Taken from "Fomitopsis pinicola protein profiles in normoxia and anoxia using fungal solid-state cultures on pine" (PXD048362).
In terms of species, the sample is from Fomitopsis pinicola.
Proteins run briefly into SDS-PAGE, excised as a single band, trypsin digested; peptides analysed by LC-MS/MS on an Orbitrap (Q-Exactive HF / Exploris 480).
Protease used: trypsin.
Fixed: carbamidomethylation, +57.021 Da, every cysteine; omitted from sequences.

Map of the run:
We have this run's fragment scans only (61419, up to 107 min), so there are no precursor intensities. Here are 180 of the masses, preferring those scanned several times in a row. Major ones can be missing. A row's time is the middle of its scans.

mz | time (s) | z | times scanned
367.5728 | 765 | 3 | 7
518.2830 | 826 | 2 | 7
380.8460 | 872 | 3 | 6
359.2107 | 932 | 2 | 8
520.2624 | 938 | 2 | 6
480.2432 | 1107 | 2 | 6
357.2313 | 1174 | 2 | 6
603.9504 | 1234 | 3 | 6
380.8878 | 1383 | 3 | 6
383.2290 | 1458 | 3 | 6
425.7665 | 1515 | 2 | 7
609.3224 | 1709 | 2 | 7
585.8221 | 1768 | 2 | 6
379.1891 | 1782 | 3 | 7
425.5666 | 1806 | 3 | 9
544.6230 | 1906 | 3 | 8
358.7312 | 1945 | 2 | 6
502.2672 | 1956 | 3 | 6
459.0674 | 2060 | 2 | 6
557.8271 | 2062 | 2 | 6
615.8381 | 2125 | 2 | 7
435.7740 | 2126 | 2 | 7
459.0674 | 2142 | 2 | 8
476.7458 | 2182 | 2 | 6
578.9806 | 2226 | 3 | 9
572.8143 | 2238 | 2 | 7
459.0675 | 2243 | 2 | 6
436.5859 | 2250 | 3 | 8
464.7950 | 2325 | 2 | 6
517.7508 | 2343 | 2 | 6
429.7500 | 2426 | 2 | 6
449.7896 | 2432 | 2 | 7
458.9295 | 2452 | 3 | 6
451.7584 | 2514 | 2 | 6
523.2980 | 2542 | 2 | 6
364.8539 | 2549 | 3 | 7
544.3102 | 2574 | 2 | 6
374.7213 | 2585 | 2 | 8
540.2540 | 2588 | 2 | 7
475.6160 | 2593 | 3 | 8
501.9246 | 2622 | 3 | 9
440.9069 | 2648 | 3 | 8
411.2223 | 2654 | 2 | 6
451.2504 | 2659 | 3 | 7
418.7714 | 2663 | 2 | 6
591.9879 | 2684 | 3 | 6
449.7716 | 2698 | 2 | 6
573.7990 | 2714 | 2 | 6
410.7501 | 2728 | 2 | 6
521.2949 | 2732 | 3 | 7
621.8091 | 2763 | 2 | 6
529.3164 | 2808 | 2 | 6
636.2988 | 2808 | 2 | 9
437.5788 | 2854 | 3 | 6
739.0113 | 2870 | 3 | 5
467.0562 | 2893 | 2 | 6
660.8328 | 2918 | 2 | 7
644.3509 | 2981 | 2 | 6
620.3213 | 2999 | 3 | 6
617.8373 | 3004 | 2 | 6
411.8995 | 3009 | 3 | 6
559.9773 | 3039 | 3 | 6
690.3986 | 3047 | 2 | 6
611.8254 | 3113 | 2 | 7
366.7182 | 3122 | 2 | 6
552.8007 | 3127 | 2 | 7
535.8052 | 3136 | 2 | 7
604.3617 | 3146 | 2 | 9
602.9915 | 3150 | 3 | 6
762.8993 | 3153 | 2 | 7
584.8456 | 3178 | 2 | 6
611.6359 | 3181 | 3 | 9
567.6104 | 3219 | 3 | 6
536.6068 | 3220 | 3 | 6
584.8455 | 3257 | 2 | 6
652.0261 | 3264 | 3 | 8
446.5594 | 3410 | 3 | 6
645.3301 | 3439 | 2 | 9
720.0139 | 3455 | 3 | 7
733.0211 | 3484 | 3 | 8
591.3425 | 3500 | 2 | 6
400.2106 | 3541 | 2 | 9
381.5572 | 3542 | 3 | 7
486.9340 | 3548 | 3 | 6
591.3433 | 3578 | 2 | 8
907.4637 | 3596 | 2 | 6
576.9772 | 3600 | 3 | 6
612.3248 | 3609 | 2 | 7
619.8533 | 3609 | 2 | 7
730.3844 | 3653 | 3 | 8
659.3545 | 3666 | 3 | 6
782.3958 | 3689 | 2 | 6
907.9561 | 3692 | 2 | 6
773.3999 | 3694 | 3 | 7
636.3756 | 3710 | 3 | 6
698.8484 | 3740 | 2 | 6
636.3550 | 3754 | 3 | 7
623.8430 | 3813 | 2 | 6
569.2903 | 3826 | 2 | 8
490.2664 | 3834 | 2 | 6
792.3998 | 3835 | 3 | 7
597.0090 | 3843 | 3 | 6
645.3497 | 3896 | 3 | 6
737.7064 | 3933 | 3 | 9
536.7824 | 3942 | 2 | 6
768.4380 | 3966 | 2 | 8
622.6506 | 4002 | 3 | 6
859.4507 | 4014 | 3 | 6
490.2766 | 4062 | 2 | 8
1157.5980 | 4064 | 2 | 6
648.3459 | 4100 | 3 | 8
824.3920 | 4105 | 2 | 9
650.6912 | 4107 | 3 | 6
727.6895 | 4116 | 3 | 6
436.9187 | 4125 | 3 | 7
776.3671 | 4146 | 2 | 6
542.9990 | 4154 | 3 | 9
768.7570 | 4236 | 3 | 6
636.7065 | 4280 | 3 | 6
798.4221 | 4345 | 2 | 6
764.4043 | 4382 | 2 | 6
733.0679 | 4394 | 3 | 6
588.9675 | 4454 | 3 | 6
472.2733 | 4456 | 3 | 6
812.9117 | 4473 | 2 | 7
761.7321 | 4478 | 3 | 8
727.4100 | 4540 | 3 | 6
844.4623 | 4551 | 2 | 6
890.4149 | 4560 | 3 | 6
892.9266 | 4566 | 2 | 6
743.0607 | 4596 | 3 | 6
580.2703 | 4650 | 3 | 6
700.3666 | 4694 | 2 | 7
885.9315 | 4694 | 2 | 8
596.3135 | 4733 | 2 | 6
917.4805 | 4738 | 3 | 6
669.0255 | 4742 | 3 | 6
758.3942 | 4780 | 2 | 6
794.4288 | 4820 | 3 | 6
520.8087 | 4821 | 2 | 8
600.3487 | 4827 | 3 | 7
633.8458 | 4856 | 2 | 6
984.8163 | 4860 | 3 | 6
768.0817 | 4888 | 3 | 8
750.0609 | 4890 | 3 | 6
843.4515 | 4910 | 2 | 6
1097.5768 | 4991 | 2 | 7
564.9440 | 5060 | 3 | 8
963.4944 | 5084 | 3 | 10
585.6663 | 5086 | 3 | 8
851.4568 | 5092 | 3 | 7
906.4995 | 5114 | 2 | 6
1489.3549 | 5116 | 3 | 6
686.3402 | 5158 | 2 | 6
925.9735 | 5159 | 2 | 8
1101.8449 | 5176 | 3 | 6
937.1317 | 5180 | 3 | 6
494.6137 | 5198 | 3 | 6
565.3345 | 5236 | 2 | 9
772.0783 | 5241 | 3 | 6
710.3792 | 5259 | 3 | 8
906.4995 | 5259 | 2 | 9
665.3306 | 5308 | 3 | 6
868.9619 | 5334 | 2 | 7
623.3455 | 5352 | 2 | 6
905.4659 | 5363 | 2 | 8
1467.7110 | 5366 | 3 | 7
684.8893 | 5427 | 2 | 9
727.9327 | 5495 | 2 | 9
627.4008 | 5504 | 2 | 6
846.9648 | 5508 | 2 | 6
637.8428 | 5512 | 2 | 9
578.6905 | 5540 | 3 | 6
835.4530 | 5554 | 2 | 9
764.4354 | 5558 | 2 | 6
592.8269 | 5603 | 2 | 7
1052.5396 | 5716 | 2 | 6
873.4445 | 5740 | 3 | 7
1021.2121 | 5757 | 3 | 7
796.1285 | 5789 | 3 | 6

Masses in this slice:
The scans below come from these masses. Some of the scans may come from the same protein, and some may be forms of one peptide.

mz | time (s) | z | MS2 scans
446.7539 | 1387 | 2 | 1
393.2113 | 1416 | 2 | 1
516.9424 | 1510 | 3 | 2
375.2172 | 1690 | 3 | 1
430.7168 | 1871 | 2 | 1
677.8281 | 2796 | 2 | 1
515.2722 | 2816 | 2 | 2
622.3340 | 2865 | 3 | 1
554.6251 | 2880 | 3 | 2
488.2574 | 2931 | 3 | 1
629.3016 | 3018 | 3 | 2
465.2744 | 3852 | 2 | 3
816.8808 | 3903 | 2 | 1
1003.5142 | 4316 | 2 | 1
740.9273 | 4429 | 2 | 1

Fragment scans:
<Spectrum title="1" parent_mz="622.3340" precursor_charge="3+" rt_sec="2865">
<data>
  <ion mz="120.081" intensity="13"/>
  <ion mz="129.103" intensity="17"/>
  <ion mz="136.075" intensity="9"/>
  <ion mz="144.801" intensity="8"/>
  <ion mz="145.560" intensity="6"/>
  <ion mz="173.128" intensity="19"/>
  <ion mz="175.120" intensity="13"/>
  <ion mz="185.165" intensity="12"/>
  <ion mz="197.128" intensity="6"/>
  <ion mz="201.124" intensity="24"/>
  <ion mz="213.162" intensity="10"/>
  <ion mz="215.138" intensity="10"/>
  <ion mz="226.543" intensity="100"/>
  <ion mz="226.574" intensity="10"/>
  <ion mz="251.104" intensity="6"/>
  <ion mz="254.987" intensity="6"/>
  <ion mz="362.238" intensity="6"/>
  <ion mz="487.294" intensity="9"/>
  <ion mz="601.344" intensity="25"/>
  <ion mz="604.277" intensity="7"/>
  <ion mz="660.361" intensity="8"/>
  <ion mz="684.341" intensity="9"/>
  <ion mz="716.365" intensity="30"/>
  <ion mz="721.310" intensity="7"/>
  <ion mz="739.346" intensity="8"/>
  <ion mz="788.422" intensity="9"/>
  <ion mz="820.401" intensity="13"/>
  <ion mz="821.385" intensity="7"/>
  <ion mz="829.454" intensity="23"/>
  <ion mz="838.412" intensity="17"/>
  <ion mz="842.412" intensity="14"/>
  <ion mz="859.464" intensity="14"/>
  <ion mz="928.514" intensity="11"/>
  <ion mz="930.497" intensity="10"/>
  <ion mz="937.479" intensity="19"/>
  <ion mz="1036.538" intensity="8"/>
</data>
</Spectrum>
Fragment ions:
* 175.12 = y1
* 487.29 = y5
* 601.34 = y6
* 716.37 = y7
* 829.45 = y8
* 928.51 = y9
* 215.14 = b2
* 739.35 = b7
* 838.41 = b8
* 937.48 = b9
* 1036.54 = b10
* 197.13 = b2-H2O
* 820.40 = b8-H2O
* 821.39 = b8-NH3
Candidates: {"LTNHADSVVVLDNGALAR": "99%"}

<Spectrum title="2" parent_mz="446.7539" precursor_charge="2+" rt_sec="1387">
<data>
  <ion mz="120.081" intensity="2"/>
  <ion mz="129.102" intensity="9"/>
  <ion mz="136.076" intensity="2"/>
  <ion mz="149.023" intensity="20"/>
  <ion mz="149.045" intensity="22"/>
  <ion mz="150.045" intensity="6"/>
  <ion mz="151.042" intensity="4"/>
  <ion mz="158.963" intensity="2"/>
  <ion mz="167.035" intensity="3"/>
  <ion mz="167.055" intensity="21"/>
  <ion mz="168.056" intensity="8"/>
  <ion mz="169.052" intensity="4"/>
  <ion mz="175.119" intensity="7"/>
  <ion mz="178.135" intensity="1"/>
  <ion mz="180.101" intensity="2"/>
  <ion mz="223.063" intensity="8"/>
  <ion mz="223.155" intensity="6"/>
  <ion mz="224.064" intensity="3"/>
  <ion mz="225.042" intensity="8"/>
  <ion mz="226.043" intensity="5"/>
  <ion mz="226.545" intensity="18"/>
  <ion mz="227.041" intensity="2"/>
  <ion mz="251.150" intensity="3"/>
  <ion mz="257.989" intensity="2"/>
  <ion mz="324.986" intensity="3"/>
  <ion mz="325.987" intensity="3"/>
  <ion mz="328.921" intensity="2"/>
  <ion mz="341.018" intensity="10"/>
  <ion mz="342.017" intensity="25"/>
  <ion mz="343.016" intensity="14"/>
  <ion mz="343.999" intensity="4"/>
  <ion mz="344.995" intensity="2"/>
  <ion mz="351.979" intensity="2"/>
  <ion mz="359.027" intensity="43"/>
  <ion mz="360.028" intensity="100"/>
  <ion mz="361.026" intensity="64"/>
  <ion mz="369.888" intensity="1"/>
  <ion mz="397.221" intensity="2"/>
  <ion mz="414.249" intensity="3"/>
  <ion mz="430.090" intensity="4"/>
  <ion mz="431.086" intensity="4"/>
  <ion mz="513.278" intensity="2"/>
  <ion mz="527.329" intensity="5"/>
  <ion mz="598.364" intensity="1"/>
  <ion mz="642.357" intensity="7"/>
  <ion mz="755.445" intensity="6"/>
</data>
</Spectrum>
Fragment ions:
* 175.12 = y1
* 414.25 = y4
* 527.33 = y5
* 642.36 = y6
* 755.45 = y7
* 251.15 = b2
* 397.22 = y4-NH3
* 223.16 = a2
Candidates: {"HLDLPAAR": "90%"}

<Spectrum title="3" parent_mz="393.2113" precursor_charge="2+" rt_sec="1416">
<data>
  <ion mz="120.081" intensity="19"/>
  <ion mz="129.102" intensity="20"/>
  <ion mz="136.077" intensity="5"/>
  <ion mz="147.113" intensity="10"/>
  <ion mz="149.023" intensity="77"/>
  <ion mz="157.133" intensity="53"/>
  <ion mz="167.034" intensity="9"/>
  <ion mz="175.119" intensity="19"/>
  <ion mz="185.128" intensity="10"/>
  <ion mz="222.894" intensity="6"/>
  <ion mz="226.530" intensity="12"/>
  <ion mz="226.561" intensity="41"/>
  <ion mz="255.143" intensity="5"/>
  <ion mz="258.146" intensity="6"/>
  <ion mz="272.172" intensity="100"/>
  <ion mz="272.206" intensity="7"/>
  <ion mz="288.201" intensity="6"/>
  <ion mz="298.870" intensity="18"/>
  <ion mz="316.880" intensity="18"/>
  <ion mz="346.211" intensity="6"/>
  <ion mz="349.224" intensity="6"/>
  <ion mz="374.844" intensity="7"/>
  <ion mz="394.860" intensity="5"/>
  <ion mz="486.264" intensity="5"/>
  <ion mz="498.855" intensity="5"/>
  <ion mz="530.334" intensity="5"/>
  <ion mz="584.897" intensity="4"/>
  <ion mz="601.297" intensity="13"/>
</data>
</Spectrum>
Fragment ions:
* 175.12 = y1
* 272.17 = y2
* 486.26 = y4
* 601.30 = y5
* 185.13 = b2
* 255.14 = y2-NH3
* 157.13 = a2
Candidates: {"ALDVDPR": "95%"}

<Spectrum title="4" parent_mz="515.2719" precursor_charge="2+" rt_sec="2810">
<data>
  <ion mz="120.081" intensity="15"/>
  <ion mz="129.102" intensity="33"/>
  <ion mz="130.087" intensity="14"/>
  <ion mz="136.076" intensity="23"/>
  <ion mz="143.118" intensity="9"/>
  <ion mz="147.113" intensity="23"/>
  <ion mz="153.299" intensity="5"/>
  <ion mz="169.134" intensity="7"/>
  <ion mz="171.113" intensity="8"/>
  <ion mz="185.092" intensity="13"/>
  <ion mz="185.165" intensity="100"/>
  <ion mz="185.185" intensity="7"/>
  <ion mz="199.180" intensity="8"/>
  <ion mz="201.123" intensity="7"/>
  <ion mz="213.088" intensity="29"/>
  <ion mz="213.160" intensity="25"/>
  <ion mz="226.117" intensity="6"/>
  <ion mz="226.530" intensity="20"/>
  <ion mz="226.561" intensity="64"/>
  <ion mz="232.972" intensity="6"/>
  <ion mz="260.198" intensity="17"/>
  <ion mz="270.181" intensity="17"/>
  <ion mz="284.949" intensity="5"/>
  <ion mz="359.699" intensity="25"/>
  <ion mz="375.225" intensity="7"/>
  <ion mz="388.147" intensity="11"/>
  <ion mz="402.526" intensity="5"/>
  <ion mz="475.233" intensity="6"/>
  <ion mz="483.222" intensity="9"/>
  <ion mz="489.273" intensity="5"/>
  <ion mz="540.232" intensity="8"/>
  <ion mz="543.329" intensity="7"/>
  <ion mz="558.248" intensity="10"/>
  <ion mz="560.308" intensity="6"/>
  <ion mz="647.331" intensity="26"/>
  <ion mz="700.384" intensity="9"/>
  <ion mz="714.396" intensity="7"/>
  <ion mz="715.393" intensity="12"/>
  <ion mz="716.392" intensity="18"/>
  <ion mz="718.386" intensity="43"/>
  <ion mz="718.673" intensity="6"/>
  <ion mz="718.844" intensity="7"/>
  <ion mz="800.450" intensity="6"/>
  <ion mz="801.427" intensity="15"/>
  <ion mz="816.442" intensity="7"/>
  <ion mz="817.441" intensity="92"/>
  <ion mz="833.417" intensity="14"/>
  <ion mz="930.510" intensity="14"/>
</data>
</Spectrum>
Fragment ions: none
Candidates: no confident match

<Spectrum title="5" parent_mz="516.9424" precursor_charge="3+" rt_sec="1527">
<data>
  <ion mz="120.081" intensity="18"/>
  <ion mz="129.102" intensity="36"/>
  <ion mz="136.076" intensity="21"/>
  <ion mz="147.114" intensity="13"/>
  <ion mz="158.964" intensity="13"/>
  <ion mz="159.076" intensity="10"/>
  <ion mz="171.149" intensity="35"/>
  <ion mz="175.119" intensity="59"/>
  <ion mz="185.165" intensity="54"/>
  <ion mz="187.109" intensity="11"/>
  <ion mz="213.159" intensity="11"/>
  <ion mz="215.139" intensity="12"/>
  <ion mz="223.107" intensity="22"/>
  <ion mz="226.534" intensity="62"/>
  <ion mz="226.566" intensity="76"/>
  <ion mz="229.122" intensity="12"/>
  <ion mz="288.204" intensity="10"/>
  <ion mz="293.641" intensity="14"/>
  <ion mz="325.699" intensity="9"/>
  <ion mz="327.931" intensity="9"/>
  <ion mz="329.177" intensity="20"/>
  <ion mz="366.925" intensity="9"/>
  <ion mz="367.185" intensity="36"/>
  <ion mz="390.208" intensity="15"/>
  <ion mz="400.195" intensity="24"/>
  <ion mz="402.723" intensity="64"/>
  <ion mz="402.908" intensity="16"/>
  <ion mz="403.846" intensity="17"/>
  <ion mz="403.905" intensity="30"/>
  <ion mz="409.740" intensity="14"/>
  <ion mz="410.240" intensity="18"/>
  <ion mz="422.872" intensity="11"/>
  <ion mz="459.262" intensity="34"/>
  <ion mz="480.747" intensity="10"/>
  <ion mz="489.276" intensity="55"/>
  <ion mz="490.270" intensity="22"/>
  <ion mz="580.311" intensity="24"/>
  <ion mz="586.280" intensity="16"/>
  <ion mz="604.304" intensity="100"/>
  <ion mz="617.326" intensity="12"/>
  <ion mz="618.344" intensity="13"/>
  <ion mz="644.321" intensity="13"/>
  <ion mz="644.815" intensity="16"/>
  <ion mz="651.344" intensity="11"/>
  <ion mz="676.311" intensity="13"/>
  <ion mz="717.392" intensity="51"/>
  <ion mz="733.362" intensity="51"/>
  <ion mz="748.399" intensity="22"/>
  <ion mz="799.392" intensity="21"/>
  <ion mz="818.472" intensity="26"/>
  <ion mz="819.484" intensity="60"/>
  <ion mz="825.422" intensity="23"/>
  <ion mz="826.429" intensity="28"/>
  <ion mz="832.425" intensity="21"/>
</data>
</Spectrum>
Fragment ions:
* 175.12 = y1
* 390.21 = y3
* 489.28 = y4
* 604.30 = y5
* 717.39 = y6
* 618.34 = b5
* 733.36 = b6
* 367.19 = b6++
* 832.43 = b7
* 580.31 = b10++
* 120.08 = F immonium
Candidates: {"GFRKEDVIDVNTR": "99%"}

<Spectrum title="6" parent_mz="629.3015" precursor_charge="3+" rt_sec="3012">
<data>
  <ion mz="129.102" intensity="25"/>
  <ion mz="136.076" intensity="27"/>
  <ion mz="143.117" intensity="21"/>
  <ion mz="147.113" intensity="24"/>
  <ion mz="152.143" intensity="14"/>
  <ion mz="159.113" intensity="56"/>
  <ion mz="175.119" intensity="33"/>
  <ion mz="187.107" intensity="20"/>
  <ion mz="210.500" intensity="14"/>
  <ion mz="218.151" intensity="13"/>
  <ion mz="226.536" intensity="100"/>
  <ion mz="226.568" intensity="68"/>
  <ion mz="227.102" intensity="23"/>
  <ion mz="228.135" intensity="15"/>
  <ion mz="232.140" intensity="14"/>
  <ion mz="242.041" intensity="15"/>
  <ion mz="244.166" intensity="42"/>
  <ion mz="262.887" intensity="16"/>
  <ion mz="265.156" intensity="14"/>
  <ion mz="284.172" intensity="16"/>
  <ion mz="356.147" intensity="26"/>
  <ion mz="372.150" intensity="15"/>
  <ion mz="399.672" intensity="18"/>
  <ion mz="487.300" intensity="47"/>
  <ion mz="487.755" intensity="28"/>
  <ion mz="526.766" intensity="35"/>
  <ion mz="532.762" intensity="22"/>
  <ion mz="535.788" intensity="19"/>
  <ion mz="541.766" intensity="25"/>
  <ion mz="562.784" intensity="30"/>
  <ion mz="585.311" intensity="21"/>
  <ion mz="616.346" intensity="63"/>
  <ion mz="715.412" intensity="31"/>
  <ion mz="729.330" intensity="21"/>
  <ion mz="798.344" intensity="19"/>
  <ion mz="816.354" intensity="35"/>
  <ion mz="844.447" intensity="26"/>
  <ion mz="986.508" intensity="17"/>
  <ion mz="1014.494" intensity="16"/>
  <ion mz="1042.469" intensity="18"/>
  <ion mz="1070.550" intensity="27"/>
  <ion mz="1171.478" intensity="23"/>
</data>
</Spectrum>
Fragment ions:
* 175.12 = y1
* 232.14 = y2
* 487.30 = y5
* 616.35 = y6
* 715.41 = y7
* 844.45 = y8
* 1070.55 = y10
* 729.33 = b7
* 816.35 = b8
* 1171.48 = b11
* 526.77 = y10-H2O++
* 798.34 = b8-H2O
* 399.67 = b8-H2O++
* 356.15 = int(PEE)
Candidates: {"DAREEGASPEEVEAAIGR": "90%"}

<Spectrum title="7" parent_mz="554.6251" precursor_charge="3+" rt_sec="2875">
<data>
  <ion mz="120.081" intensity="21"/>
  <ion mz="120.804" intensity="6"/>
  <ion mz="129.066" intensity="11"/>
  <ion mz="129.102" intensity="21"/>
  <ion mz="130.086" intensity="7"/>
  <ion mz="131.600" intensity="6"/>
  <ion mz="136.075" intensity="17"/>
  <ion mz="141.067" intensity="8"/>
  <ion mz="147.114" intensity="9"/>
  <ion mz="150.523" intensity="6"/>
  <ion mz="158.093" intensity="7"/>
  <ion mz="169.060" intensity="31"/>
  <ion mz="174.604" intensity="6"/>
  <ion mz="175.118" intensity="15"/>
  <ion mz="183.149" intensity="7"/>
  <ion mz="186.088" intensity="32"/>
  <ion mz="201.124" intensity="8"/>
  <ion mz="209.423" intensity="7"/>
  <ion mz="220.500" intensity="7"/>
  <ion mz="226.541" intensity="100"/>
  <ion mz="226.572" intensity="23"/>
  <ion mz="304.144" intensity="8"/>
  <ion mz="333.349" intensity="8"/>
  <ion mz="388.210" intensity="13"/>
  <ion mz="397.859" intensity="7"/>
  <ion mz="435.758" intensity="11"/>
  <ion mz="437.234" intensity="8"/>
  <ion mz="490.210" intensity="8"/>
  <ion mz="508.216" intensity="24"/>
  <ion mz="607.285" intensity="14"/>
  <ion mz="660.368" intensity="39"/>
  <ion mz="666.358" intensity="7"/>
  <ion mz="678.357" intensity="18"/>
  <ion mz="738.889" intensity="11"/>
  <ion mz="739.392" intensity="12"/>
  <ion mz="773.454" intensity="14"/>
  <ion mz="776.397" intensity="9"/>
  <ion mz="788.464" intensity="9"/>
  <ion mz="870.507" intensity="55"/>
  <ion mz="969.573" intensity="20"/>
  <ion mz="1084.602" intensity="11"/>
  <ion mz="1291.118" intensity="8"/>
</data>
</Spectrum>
Fragment ions:
* 175.12 = y1
* 660.37 = y6
* 773.45 = y7
* 870.51 = y8
* 435.76 = y8++
* 969.57 = y9
* 1084.60 = y10
* 738.89 = y14++
* 186.09 = b2
* 169.06 = b2-NH3
* 158.09 = a2
* 508.22 = int(PGTHD)
* 607.29 = int(PGTHDV)
* 739.39 = y14++ M+1
Candidates: {"GQPGTHDVPLGSDILR": "90%"}

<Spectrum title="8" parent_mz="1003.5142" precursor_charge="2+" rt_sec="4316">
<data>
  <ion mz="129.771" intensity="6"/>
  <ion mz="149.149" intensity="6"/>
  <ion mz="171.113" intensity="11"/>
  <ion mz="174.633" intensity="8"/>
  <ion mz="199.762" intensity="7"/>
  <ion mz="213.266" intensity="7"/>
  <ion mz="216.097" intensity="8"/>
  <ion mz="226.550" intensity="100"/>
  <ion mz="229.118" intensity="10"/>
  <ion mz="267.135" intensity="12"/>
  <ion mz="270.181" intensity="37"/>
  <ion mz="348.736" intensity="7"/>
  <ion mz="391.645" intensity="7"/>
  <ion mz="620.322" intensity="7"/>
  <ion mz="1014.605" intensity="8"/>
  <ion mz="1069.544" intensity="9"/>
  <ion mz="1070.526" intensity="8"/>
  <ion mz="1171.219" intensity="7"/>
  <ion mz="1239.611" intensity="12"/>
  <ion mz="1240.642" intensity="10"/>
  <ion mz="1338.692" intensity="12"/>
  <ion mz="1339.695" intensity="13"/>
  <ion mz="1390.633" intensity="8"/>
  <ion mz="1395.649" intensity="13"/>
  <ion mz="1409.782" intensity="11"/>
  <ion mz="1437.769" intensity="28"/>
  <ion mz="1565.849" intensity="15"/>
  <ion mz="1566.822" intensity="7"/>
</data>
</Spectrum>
Fragment ions:
* 267.14 = y2
* 1395.65 = y12
* 171.11 = b2
* 270.18 = b3
* 1239.61 = b11
* 620.32 = b11++
* 1338.69 = b12
* 1437.77 = b13
* 1565.85 = b14
* 1409.78 = a13
* 1339.70 = b12 M+1
Candidates: {"GLVVEINENRDVVQSSTF": "90%"}

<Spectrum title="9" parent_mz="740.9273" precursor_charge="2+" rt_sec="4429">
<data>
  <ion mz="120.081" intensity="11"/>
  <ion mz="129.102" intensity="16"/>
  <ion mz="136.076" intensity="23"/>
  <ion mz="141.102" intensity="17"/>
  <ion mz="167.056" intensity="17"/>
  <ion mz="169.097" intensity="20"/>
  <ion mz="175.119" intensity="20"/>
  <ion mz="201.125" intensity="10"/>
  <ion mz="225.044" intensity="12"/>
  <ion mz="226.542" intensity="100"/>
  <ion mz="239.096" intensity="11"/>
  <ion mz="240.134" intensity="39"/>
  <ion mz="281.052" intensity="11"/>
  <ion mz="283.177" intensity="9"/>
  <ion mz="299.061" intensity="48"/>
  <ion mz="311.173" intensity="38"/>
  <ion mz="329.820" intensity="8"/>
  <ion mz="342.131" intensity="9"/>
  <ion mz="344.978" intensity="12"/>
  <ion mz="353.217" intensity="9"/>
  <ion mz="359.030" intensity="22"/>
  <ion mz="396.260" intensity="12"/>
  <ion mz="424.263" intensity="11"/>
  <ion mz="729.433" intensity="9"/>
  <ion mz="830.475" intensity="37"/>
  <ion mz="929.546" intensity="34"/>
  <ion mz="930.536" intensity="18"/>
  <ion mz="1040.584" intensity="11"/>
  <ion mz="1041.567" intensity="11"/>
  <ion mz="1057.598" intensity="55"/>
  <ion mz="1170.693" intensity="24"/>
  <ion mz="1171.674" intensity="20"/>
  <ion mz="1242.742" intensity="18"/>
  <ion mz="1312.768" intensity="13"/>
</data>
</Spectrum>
Fragment ions:
* 175.12 = y1
* 729.43 = y6
* 830.48 = y7
* 929.55 = y8
* 1057.60 = y9
* 1170.69 = y10
* 1312.77 = y12
* 169.10 = b2
* 240.13 = b3
* 311.17 = b4
* 424.26 = b5
* 1040.58 = y9-NH3
* 141.10 = a2
* 283.18 = a4
* 396.26 = a5
* 201.13 = int(VT)
* 353.22 = int(PAAI)
Candidates: {"APAAIQVTAEQLLR": "99%"}

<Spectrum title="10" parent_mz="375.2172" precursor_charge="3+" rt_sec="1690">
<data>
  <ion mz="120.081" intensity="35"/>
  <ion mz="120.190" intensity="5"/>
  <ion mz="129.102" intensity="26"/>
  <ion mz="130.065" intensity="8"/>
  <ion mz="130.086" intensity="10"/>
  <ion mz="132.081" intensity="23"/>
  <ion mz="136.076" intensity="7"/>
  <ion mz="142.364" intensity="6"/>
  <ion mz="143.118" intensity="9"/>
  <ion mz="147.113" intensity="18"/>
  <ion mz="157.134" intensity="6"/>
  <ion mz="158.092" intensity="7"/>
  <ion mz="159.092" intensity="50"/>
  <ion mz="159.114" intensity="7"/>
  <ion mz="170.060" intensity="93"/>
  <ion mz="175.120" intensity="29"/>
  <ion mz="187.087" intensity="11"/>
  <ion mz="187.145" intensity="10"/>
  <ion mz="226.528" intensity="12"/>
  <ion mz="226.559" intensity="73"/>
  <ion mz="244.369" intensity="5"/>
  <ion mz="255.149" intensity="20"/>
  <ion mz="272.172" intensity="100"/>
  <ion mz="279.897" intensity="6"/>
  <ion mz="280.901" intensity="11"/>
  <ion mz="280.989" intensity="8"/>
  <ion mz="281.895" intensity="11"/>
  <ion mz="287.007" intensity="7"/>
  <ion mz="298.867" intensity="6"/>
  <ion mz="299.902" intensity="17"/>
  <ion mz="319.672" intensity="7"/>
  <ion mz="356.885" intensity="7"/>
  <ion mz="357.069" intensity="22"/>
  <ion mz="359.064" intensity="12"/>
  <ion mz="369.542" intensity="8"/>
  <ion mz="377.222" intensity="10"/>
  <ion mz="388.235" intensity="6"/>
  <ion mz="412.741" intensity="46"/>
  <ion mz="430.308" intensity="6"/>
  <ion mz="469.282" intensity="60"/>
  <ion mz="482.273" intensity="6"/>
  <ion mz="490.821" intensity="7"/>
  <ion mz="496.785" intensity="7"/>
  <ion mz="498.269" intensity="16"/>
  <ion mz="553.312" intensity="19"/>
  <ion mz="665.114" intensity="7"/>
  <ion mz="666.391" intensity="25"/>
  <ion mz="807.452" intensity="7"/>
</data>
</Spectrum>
Fragment ions:
* 175.12 = y1
* 272.17 = y2
* 498.27 = y4
* 377.22 = y6++
* 412.74 = y7++
* 469.28 = y8++
* 158.09 = y1-NH3
* 255.15 = y2-NH3
* 807.45 = y7-NH3
* 369.54 = p-NH3+++
* 482.27 = int(VRPE)
* 159.09 = W immonium
Candidates: {"WIAVRPEPR": "99%"}

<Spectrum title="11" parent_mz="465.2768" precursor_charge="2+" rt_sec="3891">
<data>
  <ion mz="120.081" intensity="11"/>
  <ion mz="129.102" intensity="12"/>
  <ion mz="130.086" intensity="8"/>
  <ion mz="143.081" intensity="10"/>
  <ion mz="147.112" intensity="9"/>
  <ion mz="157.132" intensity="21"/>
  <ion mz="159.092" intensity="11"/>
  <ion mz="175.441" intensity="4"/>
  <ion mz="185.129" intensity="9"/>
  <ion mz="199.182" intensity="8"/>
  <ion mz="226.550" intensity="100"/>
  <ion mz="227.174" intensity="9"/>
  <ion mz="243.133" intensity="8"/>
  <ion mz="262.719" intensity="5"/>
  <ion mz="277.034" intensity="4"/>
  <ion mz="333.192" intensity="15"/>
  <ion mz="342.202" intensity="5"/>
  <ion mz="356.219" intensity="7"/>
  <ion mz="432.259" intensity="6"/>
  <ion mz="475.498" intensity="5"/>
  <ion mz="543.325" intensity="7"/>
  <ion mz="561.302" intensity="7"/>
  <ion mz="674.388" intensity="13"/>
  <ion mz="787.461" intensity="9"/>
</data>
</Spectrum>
Fragment ions:
* 147.11 = y1
* 333.19 = y2
* 432.26 = y3
* 561.30 = y4
* 674.39 = y5
* 143.08 = b2
* 129.10 = y1-H2O
* 130.09 = y1-NH3
* 342.20 = int(LEV)
* 356.22 = int(LLE)
* 159.09 = W immonium
Candidates: {"AALLEVWK": "99%"}

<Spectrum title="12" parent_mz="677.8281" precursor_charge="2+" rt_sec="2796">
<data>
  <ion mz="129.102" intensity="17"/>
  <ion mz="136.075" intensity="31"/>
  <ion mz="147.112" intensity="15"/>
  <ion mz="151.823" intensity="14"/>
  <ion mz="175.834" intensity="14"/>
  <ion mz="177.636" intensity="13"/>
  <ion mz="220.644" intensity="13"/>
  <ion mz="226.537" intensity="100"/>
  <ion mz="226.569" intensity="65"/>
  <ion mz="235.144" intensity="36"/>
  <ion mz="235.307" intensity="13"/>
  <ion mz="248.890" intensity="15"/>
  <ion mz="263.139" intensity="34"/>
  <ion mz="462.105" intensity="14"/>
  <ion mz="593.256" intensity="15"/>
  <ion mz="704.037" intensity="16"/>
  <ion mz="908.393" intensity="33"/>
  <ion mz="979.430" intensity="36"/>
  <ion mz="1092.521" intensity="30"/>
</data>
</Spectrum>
Fragment ions:
* 593.26 = y5
* 908.39 = y8
* 979.43 = y9
* 1092.52 = y10
* 263.14 = b2
* 235.14 = a2
* 136.08 = Y immonium
Candidates: {"YVLASDLSDESR": "90%"}

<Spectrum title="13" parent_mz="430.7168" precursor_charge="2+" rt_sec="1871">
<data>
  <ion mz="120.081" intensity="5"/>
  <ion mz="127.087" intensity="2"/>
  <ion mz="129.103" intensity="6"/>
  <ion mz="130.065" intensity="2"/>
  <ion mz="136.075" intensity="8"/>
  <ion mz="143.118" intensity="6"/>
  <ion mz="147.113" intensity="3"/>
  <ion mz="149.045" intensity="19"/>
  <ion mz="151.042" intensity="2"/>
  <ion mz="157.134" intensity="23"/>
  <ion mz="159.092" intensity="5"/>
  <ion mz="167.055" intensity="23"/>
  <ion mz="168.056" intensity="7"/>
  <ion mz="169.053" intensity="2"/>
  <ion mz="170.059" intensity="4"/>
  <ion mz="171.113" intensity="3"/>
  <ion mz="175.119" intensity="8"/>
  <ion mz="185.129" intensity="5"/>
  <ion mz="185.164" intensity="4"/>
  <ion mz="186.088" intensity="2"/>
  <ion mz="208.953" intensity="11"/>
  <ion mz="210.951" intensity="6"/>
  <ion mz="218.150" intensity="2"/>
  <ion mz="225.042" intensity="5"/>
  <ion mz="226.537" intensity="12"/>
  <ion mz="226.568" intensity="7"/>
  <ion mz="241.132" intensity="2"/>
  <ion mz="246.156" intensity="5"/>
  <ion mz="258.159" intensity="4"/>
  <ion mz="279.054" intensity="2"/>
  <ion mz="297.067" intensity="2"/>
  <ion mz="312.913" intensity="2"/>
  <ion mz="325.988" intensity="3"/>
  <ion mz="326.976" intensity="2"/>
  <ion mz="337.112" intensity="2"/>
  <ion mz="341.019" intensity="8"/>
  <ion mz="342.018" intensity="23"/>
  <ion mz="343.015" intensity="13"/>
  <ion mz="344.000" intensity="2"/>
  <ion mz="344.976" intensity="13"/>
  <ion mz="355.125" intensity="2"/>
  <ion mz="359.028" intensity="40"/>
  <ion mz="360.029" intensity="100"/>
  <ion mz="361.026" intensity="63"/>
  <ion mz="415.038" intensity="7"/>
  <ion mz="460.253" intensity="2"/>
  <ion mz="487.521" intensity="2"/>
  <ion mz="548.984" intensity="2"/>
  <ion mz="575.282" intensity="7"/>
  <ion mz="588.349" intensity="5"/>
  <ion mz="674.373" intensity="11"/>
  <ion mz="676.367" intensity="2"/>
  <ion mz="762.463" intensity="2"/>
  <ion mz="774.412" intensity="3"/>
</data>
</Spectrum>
Fragment ions:
* 175.12 = y1
* 246.16 = y2
* 460.25 = y4
* 575.28 = y5
* 258.16 = a2
* 159.09 = W immonium
Candidates: {"WVDVDAR": "55%"}

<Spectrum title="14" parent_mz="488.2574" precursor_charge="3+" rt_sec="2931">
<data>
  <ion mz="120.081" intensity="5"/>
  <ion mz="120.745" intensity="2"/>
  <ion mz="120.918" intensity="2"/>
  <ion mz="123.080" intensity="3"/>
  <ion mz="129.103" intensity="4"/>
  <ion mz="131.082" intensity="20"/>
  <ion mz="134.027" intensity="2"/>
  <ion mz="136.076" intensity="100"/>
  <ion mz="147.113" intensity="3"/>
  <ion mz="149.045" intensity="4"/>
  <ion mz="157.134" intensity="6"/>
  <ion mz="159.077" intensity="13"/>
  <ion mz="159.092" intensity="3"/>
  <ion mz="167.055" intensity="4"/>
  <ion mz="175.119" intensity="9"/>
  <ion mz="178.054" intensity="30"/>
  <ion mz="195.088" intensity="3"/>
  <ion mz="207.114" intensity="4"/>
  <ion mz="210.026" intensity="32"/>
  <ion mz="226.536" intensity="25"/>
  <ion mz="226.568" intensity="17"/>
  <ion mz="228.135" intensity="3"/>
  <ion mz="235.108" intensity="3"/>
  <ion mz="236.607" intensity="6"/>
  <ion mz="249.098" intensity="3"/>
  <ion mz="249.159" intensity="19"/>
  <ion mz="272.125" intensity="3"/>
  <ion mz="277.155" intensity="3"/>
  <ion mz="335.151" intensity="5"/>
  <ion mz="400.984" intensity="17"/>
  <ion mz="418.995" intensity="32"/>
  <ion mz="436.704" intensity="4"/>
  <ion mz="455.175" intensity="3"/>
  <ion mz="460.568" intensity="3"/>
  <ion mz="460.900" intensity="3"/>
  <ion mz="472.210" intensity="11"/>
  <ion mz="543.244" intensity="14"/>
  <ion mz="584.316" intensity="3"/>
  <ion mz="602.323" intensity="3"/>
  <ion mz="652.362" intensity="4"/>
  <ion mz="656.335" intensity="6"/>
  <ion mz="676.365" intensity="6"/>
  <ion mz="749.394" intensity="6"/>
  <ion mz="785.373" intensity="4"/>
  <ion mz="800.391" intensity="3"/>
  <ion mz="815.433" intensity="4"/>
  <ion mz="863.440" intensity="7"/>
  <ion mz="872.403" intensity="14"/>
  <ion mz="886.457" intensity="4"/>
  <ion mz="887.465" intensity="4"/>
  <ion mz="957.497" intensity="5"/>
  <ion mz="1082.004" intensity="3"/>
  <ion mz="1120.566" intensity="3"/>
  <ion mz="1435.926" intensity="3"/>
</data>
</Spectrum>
Fragment ions:
* 147.11 = y1
* 652.36 = y5
* 815.43 = y6
* 886.46 = y7
* 957.50 = y8
* 1120.57 = y9
* 159.08 = b2
* 129.10 = y1-H2O
* 131.08 = a2
* 120.08 = F immonium
* 136.08 = Y immonium
* 887.47 = y7 M+1
Candidates: {"SAALYAAYTKFEK": "99%"}

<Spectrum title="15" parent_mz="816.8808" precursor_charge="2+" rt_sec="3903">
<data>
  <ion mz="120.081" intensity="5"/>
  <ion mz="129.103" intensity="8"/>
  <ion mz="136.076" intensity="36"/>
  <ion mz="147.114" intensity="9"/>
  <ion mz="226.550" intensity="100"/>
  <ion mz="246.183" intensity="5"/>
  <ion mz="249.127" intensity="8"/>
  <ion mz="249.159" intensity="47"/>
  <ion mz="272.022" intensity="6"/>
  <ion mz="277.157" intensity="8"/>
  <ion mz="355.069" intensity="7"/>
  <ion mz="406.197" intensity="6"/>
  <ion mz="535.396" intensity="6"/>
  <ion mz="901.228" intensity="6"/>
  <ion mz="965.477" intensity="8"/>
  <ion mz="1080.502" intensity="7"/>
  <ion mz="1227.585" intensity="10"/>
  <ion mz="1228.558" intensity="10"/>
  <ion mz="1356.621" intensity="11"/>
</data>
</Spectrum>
Fragment ions:
* 147.11 = y1
* 246.18 = y2
* 965.48 = y9
* 1080.50 = y10
* 1227.59 = y11
* 1356.62 = y12
* 277.16 = b2
* 406.20 = b3
* 129.10 = y1-H2O
* 249.16 = a2
* 120.08 = F immonium
* 136.08 = Y immonium
Candidates: {"YIEFDSSNSSAWVK": "90%"}

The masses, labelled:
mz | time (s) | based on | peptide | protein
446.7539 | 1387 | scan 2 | HLDLPAAR | Pre-mRNA-splicing factor CLF1 (S8DKH7)
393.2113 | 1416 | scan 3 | ALDVDPR | Pre-mRNA-splicing factor CLF1 (S8DKH7)
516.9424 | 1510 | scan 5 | GFRKEDVIDVNTR | P-loop containing nucleoside triphosphate hydrolase protein (S8FFW5)
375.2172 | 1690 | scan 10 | WIAVRPEPR | a variant or close relative of Pre-mRNA-splicing factor CLF1 (S8DKH7)
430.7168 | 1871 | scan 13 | WVDVDAR (uncertain) | THIF-type NAD/FAD binding fold domain-containing protein (S8EBG3), if the peptide is right
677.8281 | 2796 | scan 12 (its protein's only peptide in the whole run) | YVLASDLSDESR | UspA domain-containing protein (S8EJH5) (rests on one peptide)
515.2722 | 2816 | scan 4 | unknown | -
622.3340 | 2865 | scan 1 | LTNHADSVVVLDNGALAR | Tubulin gamma chain (A0A165U0N5)
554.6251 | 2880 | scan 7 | GQPGTHDVPLGSDILR | P-loop containing nucleoside triphosphate hydrolase protein (S8FFW5)
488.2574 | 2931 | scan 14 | SAALYAAYTKFEK | Pre-mRNA-splicing factor CLF1 (S8DKH7)
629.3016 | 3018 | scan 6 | DAREEGASPEEVEAAIGR | a variant or close relative of Pre-mRNA-splicing factor CLF1 (S8DKH7)
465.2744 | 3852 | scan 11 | AALLEVWK | Pre-mRNA-splicing factor CLF1 (S8DKH7)
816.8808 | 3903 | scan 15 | YIEFDSSNSSAWVK | Pre-mRNA-splicing factor CLF1 (S8DKH7)
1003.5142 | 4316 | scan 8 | GLVVEINENRDVVQSSTF | P-loop containing nucleoside triphosphate hydrolase protein (S8FFW5)
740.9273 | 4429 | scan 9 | APAAIQVTAEQLLR | Pre-mRNA-splicing factor CLF1 (S8DKH7)

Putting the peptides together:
- Scans 2, 3, 6, 9, 10, 11, 14 and 15: 8 peptides of Pre-mRNA-splicing factor CLF1 (FOMPIDRAFT_1026325, S8DKH7, Fomitopsis schrenkii) or of its close relatives.
- Scans 5, 7 and 8: 3 peptides of P-loop containing nucleoside triphosphate hydrolase protein (FOMPIDRAFT_1030434, S8FFW5, Fomitopsis schrenkii). These scans cover residues 89-104, 185-197 and 288-305 of its 305 residues.